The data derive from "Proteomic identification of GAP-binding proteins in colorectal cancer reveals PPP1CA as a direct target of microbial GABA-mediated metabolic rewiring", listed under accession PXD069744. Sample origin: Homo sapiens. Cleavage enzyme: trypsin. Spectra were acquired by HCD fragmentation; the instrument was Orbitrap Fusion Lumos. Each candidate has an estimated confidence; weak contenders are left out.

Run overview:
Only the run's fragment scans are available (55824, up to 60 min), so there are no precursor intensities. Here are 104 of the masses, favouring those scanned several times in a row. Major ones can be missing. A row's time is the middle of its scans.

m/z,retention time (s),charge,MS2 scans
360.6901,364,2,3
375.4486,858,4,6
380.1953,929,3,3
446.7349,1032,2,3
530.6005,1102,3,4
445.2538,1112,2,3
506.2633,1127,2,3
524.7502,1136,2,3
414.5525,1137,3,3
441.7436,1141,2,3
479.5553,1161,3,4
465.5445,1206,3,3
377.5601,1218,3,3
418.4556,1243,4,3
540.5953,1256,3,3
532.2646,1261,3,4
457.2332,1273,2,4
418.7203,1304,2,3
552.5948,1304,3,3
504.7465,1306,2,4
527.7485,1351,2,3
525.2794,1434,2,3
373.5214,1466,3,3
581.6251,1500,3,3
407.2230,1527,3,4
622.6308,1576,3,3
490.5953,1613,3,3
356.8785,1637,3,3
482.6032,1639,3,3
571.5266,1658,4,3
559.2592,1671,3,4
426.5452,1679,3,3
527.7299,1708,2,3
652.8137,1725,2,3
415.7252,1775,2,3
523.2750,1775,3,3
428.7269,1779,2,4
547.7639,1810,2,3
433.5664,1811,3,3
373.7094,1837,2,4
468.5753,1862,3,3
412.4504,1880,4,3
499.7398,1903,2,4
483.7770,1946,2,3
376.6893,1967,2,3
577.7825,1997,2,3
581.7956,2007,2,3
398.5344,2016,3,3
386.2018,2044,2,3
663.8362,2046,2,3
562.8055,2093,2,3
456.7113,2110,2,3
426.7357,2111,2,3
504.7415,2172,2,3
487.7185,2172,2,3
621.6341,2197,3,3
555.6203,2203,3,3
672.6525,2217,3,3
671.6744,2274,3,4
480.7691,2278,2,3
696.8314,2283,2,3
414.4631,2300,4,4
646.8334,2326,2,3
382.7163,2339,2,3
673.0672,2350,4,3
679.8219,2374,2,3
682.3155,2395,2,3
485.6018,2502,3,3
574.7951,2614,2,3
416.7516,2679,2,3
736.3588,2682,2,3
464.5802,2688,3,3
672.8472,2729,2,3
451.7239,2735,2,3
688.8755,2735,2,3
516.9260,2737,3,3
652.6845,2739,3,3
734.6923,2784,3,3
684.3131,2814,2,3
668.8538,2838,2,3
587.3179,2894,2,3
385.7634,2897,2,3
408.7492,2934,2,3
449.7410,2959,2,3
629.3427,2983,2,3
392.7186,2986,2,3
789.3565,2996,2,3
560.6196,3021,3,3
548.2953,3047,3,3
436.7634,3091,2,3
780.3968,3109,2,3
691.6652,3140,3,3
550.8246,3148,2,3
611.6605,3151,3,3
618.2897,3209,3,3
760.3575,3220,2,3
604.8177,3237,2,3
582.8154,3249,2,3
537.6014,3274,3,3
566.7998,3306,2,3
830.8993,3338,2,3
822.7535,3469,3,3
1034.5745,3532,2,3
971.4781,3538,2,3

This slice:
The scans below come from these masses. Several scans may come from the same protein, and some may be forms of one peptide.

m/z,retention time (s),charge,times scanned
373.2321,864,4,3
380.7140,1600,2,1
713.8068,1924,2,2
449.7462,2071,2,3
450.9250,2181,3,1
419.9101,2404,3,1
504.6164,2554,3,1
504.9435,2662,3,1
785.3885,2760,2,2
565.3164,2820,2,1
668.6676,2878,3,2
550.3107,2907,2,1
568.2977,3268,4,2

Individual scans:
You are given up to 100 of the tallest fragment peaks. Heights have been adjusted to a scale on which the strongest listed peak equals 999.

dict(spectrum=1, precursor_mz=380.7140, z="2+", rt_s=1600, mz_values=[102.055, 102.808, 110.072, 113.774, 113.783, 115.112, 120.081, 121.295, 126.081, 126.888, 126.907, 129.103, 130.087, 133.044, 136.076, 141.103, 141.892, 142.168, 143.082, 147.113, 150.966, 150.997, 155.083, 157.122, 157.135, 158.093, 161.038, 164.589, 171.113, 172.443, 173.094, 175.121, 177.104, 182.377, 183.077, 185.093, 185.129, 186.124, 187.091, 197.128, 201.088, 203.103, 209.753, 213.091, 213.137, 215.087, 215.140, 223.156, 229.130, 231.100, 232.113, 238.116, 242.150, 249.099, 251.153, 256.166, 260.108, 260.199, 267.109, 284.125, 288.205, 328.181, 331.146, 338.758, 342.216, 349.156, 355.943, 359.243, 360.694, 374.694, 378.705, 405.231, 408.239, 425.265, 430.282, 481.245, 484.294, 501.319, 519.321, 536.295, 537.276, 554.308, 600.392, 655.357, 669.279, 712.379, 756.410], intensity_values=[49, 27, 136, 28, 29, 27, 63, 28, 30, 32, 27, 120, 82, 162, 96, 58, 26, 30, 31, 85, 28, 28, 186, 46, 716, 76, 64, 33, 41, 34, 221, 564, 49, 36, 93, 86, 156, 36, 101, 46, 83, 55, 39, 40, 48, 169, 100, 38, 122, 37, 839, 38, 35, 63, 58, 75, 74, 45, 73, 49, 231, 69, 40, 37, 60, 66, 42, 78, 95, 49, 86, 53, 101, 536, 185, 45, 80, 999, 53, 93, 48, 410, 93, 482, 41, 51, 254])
Best candidate: C[Carbamidomethyl]VAALAR (confidence 98%)
From: Cytosolic acyl coenzyme A thioester hydrolase (ACOT7, O00154) (or a close relative)
Labelled peaks: 133.044 -> a1; 158.093 -> y1-17; 175.121 -> y1; 229.130 -> y2-17; 232.113 -> a2; 242.150 -> internal-VAA; 256.166 -> internal-AAL; 260.108 -> b2; 331.146 -> b3; 342.216 -> y3-17; 359.243 -> y3; 430.282 -> y4; 484.294 -> y5-17; 501.319 -> y5; 600.392 -> y6
Likely also present: ALEATTEHIR (3+), giving 185.129 -> b2; 288.205 -> y2; 425.265 -> y3; 554.308 -> y4; 655.357 -> y5; 756.410 -> y6

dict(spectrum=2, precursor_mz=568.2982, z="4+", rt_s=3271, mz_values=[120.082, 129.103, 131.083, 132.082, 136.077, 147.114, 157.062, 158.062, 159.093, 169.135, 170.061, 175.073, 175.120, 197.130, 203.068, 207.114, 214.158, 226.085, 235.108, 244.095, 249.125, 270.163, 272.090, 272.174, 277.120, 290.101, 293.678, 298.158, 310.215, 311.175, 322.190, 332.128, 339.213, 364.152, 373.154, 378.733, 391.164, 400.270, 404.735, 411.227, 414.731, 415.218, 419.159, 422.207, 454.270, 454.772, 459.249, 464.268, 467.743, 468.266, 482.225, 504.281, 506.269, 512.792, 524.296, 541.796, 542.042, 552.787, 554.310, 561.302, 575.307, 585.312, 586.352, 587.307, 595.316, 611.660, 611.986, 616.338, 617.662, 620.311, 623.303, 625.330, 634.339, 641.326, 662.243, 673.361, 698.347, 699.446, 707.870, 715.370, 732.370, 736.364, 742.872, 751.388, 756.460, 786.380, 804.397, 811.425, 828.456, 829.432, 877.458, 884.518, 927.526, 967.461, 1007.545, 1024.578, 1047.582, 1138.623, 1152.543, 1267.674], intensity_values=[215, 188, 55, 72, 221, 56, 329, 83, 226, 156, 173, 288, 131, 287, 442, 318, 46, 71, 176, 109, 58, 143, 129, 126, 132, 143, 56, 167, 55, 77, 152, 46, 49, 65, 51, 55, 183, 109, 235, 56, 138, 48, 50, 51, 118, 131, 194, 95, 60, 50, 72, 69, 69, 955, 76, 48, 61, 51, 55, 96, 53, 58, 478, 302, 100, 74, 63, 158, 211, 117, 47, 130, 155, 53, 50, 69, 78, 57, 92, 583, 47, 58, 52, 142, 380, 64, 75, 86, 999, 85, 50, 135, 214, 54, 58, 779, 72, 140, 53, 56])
Best candidate: WKPPMID[Carbamidomethyl]NPSYQGIWKPR (confidence 35%) / WKPPM[Carbamidomethyl]IDNPSYQGIWKPR (confidence 35%)
Too few site-determining ions to place the modification firmly.
From: Calnexin (CANX, P27824), if the peptide is right
Labelled peaks (best match): 136.077 -> imm Y; 159.093 -> imm W; 175.120 -> y1; 272.174 -> y2; 293.678 -> y4^2+; 298.158 -> b2-17; 378.733 -> y6^2+; 400.270 -> y3; 411.227 -> y10^3+; 524.296 -> y8^2+; 586.352 -> y4; 616.338 -> y10^2+; 623.303 -> b5-17; 673.361 -> y11^2+; 756.460 -> y6; 786.380 -> b13^2+; 884.518 -> y7; 1047.582 -> y8

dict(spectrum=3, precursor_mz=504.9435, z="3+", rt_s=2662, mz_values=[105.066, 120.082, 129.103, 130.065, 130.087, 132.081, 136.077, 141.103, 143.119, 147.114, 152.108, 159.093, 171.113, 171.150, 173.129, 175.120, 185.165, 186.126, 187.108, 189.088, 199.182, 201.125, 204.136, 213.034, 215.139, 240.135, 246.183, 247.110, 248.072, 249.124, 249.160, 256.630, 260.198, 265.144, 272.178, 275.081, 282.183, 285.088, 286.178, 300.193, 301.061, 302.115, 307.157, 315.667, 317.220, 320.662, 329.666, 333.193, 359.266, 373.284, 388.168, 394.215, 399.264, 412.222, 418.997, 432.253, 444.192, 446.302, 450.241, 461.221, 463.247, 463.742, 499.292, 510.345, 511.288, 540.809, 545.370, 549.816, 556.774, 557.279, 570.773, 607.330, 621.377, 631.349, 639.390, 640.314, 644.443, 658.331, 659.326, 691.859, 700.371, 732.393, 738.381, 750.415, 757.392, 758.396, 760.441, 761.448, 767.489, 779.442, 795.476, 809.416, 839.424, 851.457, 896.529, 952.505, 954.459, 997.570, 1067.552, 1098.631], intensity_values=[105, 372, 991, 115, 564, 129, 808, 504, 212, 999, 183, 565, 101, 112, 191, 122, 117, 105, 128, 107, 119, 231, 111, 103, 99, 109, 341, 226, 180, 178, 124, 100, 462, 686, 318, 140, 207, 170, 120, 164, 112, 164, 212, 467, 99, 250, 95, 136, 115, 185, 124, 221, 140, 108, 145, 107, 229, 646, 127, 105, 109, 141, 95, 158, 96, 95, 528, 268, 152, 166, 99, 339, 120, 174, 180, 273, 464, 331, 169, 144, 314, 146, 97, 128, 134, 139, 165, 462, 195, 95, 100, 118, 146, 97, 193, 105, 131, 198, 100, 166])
Best candidate: IWDTTQ[Deamidated]KEHLLK (confidence 99%)
From: WD repeat-containing protein 1 (WDR1, O75083)
Labelled peaks: 129.103 -> y1-18; 130.087 -> y1-17; 147.114 -> y1; 159.093 -> imm W; 260.198 -> y2; 272.178 -> a2; 373.284 -> y3; 499.292 -> y8^2+; 510.345 -> y4; 540.809 -> y9-18^2+; 549.816 -> y9^2+; 570.773 -> b9^2+; 607.330 -> y10^2+; 621.377 -> y5-18; 639.390 -> y5; 691.859 -> y11-17^2+; 700.371 -> y11^2+; 767.489 -> y6; 896.529 -> y7; 997.570 -> y8; 1098.631 -> y9

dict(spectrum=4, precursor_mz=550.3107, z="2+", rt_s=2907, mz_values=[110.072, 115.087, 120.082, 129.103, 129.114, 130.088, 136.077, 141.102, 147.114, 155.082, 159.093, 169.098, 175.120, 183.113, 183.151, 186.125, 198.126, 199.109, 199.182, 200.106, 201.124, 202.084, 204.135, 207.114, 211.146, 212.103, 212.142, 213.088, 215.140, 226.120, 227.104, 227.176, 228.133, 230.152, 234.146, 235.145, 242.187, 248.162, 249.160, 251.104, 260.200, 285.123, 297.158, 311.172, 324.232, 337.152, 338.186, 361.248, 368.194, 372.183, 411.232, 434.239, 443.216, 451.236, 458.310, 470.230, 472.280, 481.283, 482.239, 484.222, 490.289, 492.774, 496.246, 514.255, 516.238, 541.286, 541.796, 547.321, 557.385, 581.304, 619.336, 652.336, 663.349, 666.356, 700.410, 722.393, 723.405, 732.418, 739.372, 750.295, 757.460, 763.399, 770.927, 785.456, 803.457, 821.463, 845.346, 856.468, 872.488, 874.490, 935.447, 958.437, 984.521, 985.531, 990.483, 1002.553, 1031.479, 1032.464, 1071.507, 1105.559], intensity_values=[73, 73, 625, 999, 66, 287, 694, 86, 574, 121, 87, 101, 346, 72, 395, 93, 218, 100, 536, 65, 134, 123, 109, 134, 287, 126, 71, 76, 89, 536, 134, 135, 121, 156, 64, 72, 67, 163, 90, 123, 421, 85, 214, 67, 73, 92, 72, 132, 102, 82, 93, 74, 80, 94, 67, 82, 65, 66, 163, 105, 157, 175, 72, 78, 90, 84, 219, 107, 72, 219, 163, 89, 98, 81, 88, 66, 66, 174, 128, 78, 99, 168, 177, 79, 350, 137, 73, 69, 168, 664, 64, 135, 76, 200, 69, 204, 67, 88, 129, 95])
Best candidate: PQAALEELTK (confidence 99%)
From: Protein SGT1 homolog (SUGT1, Q9Y2Z0)
Labelled peaks: 129.103 -> y1-18; 130.088 -> y1-17; 147.114 -> y1; 198.126 -> a2; 226.120 -> b2; 230.152 -> y2-18; 248.162 -> y2; 297.158 -> b3; 361.248 -> y3; 368.194 -> b4; 443.216 -> internal-ALEE; 472.280 -> y4-18; 481.283 -> b5; 490.289 -> y4; 492.774 -> y9-18^2+; 541.796 -> p-17^2+; 619.336 -> y5; 732.418 -> y6; 739.372 -> b7; 785.456 -> y7-18; 803.457 -> y7; 874.490 -> y8; 985.531 -> y9-17; 1002.553 -> y9

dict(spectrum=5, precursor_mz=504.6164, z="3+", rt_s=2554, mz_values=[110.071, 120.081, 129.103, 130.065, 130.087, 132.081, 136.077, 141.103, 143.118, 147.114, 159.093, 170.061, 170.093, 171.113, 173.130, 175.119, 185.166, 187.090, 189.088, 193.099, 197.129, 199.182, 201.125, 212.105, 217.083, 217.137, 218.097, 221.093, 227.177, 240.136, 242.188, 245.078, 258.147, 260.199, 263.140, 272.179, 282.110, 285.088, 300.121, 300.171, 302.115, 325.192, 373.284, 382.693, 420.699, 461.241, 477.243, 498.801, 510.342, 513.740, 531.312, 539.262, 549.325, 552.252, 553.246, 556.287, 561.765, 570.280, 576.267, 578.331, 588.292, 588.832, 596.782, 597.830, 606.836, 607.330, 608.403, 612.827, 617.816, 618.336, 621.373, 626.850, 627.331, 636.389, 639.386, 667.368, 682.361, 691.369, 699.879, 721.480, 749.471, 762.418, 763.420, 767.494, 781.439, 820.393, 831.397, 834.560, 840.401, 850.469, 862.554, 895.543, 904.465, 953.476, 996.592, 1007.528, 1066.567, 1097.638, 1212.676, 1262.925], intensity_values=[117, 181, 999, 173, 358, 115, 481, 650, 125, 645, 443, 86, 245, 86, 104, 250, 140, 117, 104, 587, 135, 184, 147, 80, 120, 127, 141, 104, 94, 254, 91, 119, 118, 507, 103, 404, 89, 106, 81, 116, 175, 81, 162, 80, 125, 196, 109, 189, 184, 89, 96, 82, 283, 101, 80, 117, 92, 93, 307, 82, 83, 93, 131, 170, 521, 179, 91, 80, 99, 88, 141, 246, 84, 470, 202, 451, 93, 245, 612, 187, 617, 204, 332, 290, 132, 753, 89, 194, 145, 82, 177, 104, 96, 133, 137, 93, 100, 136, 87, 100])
Compared with scan 3, this peptide measures about 0.98 Da lighter. Shared peaks include that scan's y1, y2, y3, y4 and y5. Shifted by that mass, divided by the ion's charge: that scan's b9^2+ to 570.280, y7 to 895.543, y8 to 996.592, y8^2+ to 498.801, y9 to 1097.638.
Best candidate: IWDTTQKEHLLK (confidence 99%)
From: WD repeat-containing protein 1 (WDR1, O75083)
Labelled peaks: 110.071 -> imm H; 129.103 -> y1-18; 130.087 -> y1-17; 147.114 -> y1; 159.093 -> imm W; 242.188 -> y2-18; 260.199 -> y2; 272.179 -> a2; 300.171 -> b2; 373.284 -> y3; 498.801 -> y8^2+; 510.342 -> y4; 549.325 -> y9^2+; 561.765 -> b9-17^2+; 570.280 -> b9^2+; 597.830 -> y10-18^2+; 606.836 -> y10^2+; 617.816 -> b10-18^2+; 621.373 -> y5-18; 639.386 -> y5; 691.369 -> y11-17^2+; 699.879 -> y11^2+; 749.471 -> y6-18; 895.543 -> y7; 996.592 -> y8; 1097.638 -> y9; 1212.676 -> y10

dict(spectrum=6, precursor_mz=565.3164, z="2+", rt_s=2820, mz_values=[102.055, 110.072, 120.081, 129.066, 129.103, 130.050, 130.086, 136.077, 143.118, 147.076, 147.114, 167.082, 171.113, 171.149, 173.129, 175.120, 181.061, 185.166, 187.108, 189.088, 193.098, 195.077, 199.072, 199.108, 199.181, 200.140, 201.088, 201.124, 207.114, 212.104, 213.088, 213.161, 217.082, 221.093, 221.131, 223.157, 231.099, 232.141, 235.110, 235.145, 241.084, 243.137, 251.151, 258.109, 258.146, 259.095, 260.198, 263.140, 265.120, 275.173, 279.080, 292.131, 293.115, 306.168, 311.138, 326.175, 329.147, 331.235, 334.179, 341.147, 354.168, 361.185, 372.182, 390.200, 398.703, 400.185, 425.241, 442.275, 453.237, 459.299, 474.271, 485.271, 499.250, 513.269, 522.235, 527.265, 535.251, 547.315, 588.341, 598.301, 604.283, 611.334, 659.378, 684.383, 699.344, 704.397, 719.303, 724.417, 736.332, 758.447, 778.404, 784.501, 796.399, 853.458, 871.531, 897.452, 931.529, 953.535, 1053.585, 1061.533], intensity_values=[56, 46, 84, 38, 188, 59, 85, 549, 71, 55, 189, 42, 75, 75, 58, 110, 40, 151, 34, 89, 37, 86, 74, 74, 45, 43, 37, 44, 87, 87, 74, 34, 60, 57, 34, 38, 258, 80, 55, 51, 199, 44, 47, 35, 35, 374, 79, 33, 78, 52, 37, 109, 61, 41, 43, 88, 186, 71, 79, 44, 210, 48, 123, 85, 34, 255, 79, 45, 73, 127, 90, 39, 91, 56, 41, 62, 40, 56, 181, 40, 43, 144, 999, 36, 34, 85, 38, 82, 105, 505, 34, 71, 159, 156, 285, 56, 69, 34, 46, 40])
Best candidate: EELVAEQALK (confidence 45%) / EELVAEQAIK (confidence 45%)
I/L variants: identical fragment masses.
From: eIF5-mimic protein 1 (BZW2, Q9Y6E2) (or a close relative)
Labelled peaks (best match): 102.055 -> a1; 129.103 -> y1-18; 130.086 -> y1-17; 147.114 -> y1; 231.099 -> a2; 241.084 -> b2-18; 259.095 -> b2; 260.198 -> y2; 311.138 -> internal-AEQ-18; 329.147 -> internal-AEQ; 331.235 -> y3; 354.168 -> b3-18; 372.182 -> b3; 400.185 -> internal-AEQA; 442.275 -> y4-17; 453.237 -> b4-18; 459.299 -> y4; 588.341 -> y5; 659.378 -> y6; 758.447 -> y7; 871.531 -> y8

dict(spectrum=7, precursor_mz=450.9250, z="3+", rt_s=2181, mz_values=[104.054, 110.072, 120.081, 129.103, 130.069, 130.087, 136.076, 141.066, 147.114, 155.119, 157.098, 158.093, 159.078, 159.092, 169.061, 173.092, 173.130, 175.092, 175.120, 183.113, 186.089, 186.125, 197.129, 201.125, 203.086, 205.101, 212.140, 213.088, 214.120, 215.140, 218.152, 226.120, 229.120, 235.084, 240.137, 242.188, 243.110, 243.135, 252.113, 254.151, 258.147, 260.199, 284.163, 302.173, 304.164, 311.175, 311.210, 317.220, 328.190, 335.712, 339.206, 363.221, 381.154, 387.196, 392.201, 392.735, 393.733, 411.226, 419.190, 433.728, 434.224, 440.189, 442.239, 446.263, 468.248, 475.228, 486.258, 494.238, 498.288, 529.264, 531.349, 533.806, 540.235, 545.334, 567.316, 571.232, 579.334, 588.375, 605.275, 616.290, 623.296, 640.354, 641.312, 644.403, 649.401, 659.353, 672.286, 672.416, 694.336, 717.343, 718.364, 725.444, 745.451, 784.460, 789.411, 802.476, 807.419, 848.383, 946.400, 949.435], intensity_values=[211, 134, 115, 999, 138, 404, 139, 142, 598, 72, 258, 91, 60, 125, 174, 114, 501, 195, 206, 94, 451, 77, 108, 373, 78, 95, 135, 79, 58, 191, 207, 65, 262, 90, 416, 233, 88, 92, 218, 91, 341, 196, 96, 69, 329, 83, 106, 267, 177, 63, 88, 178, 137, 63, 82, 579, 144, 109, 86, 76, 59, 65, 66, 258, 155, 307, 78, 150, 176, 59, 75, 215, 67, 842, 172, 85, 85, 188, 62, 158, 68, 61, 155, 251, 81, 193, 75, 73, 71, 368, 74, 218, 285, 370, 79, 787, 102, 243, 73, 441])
Best candidate: ANVAGNVHGGTILK (confidence 99%)
From: Cytosolic acyl coenzyme A thioester hydrolase (ACOT7, O00154)
Labelled peaks: 110.072 -> imm H; 129.103 -> y1-18; 130.087 -> y1-17; 147.114 -> y1; 158.093 -> a2; 169.061 -> b2-17; 186.089 -> b2; 242.188 -> y2-18; 260.199 -> y2; 363.221 -> y7^2+; 498.288 -> y10^2+; 531.349 -> y5; 533.806 -> y11^2+; 588.375 -> y6; 640.354 -> y13^2+; 725.444 -> y7

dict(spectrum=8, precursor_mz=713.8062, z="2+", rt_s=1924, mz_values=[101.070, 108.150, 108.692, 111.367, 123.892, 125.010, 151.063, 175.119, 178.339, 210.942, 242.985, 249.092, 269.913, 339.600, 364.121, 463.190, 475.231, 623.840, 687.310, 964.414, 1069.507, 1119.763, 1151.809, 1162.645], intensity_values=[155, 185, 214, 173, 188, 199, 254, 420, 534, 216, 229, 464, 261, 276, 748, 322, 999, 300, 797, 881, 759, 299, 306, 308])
Best candidate: none found

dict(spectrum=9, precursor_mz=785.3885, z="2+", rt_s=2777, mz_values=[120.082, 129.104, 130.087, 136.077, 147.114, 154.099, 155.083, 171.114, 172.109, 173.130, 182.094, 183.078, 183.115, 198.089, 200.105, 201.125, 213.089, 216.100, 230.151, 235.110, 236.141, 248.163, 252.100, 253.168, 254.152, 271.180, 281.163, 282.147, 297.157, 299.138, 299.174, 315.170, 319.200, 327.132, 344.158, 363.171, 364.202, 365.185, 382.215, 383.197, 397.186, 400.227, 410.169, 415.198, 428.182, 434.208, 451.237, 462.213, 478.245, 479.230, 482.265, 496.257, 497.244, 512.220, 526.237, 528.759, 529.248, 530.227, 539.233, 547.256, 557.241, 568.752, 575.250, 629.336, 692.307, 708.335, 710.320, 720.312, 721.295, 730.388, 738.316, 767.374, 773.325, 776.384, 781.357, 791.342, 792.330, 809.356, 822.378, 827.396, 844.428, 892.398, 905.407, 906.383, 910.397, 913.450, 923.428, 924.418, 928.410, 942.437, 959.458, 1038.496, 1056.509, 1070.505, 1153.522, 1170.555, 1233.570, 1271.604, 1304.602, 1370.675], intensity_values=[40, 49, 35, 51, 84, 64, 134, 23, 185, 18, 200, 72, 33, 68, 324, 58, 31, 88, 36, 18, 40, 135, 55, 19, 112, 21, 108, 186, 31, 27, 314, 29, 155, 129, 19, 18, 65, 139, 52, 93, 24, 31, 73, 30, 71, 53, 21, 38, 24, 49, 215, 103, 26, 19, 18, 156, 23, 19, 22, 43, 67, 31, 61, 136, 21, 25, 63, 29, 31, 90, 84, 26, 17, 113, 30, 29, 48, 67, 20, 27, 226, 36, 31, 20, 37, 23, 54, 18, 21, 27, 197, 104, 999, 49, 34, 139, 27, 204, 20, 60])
Best candidate: QATGRFEEDFIEK (confidence 60%)
From: Sorting nexin-33 (SNX33, Q8WV41), if the peptide is right
Labelled peaks: 120.082 -> imm F; 129.104 -> y1-18; 130.087 -> y1-17; 147.114 -> y1; 172.109 -> a2; 182.094 -> b2-18; 183.078 -> b2-17; 200.105 -> b2; 496.257 -> b5-18; 497.244 -> b5-17; 776.384 -> p-18^2+; 892.398 -> y7-17; 1038.496 -> y8-18; 1056.509 -> y8; 1370.675 -> y11

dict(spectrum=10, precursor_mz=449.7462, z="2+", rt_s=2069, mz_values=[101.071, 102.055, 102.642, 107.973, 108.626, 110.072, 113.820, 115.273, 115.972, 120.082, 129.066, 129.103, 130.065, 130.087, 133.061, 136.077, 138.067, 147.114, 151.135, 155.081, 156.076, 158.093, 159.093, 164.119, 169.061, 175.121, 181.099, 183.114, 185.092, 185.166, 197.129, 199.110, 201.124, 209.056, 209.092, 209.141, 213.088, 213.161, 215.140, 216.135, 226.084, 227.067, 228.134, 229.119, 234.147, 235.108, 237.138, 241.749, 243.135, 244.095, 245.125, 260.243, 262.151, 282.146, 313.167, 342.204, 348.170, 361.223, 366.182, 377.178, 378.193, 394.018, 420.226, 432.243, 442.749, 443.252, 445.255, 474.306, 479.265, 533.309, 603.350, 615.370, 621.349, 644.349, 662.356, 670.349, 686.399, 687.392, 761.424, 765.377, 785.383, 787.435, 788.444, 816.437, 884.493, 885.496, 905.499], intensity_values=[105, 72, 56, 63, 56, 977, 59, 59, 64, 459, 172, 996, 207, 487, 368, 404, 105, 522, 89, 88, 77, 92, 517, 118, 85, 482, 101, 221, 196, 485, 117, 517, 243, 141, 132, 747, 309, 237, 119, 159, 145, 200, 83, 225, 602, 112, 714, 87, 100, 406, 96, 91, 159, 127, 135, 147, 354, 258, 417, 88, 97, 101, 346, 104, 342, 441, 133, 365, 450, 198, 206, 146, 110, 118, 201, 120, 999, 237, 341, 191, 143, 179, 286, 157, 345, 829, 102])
Best candidate: HVEKNGSK (confidence 70%)
From: Fibroblast growth factor receptor 2 (FGFR2, P21802), if the peptide is right
Labelled peaks: 102.055 -> imm E; 110.072 -> imm H; 129.103 -> y1-18; 130.087 -> y1-17; 147.114 -> y1; 209.141 -> a2; 216.135 -> y2-18; 234.147 -> y2; 237.138 -> b2; 348.170 -> b3-18; 366.182 -> b3; 533.309 -> y5; 644.349 -> y6-18; 662.356 -> y6; 761.424 -> y7

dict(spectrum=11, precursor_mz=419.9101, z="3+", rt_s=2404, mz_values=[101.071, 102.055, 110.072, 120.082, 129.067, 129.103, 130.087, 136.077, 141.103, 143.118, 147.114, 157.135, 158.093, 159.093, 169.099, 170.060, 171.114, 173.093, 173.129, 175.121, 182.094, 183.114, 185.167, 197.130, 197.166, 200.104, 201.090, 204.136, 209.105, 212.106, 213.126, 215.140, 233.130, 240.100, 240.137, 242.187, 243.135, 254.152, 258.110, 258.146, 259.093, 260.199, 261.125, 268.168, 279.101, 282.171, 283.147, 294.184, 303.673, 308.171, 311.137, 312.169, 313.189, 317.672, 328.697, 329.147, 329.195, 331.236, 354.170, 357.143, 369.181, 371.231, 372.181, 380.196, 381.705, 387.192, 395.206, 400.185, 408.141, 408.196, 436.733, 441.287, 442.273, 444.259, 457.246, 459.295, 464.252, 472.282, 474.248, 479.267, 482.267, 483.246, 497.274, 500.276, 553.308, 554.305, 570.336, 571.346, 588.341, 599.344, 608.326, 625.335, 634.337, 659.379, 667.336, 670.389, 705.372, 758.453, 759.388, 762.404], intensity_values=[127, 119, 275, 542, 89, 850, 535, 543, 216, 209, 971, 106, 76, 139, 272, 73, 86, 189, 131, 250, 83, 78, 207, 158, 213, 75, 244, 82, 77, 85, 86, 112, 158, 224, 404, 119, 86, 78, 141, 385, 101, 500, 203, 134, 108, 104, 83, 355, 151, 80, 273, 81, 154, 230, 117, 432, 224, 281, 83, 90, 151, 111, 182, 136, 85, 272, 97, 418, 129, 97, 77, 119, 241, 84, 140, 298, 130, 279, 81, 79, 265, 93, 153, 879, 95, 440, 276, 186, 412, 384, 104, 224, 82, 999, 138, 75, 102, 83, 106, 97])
Best candidate: KEELVAEQALK (confidence 50%) / KEELVAEQAIK (confidence 50%)
I/L variants: identical fragment masses.
From: eIF5-mimic protein 1 (BZW2, Q9Y6E2) (or a close relative)
Labelled peaks (best match): 101.071 -> imm Q; 102.055 -> imm E; 129.103 -> y1-18; 130.087 -> y1-17; 147.114 -> y1; 240.137 -> b2-18; 242.187 -> y2-18; 258.146 -> b2; 260.199 -> y2; 311.137 -> internal-AEQ-18; 313.189 -> internal-QAL; 329.147 -> internal-AEQ; 331.236 -> y3; 354.170 -> internal-EEL-18; 369.181 -> b3-18; 372.181 -> internal-EEL; 387.192 -> b3; 400.185 -> internal-AEQA; 441.287 -> y4-18; 442.273 -> y4-17; 459.295 -> y4; 464.252 -> b8^2+; 472.282 -> a4; 482.267 -> b4-18; 483.246 -> b4-17; 500.276 -> b4; 570.336 -> y5-18; 571.346 -> a5; 588.341 -> y5; 599.344 -> b5; 659.379 -> y6; 670.389 -> b6; 758.453 -> y7

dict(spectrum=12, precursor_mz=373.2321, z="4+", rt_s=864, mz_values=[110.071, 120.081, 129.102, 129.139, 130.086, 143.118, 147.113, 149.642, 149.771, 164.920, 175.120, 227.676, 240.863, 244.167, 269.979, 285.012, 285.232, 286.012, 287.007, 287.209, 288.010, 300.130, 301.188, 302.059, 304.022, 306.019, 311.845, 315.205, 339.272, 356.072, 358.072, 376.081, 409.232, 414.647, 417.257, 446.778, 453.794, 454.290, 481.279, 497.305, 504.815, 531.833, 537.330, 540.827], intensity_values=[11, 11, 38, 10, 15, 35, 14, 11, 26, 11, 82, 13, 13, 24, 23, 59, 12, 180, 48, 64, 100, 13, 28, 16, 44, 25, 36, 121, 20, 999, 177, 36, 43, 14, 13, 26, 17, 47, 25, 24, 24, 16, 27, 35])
Best candidate: not identified

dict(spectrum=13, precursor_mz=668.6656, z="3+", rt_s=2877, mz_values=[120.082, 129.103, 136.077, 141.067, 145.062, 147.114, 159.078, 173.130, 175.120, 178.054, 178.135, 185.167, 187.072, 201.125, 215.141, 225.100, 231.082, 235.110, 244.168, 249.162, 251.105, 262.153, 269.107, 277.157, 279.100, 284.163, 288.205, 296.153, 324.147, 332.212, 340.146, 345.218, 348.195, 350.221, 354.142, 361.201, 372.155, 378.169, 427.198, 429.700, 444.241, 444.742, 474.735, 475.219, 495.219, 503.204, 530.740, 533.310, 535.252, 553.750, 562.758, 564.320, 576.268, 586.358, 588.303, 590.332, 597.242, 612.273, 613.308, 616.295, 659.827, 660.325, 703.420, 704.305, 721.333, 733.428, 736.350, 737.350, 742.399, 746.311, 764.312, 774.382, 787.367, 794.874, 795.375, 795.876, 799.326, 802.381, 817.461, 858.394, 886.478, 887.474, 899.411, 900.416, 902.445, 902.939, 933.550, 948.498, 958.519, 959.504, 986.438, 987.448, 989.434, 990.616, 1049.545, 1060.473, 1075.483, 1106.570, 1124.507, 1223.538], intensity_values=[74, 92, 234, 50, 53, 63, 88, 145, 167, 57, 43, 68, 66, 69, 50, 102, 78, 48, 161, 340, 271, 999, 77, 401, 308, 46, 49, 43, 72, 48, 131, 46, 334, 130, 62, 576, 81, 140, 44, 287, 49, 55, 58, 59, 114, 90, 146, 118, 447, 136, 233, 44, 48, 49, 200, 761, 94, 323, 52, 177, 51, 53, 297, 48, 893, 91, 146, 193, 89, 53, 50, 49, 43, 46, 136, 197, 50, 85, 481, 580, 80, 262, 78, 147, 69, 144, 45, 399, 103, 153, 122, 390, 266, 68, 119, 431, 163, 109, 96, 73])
Best candidate: none found

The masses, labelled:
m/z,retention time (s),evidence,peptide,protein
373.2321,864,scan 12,unassigned,-
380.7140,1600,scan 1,C[Carbamidomethyl]VAALAR,ACOT7 (or a close relative)
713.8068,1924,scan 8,unassigned,-
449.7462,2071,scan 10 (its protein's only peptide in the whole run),HVEKNGSK (uncertain),"FGFR2, if the peptide is right (rests on one peptide)"
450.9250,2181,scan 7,ANVAGNVHGGTILK,ACOT7
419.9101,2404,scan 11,KEELVAEQALK (I or L uncertain),BZW2 (or a close relative)
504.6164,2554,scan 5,IWDTTQKEHLLK,WDR1
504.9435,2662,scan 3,IWDTTQ[Deamidated]KEHLLK,WDR1
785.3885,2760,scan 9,QATGRFEEDFIEK (uncertain),"SNX33, if the peptide is right"
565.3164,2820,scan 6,EELVAEQALK (I or L uncertain),BZW2 (or a close relative)
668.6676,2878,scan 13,unassigned,-
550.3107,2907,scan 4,PQAALEELTK,SUGT1
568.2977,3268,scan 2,WKPPMID[Carbamidomethyl]NPSYQGIWKPR (only a guess),"CANX, if the peptide is right"

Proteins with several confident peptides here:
- Scans 1 and 7: 2 peptides of Cytosolic acyl coenzyme A thioester hydrolase (ACOT7, O00154). These scans cover residues 65-78 and 100-106 of its 380 residues. 1 of the peptides could also come from a close relative.
- Scans 6 and 11: 2 peptides of eIF5-mimic protein 1 (BZW2, Q9Y6E2). These scans cover residues 310-320 of its 419 residues. Each could also come from a close relative.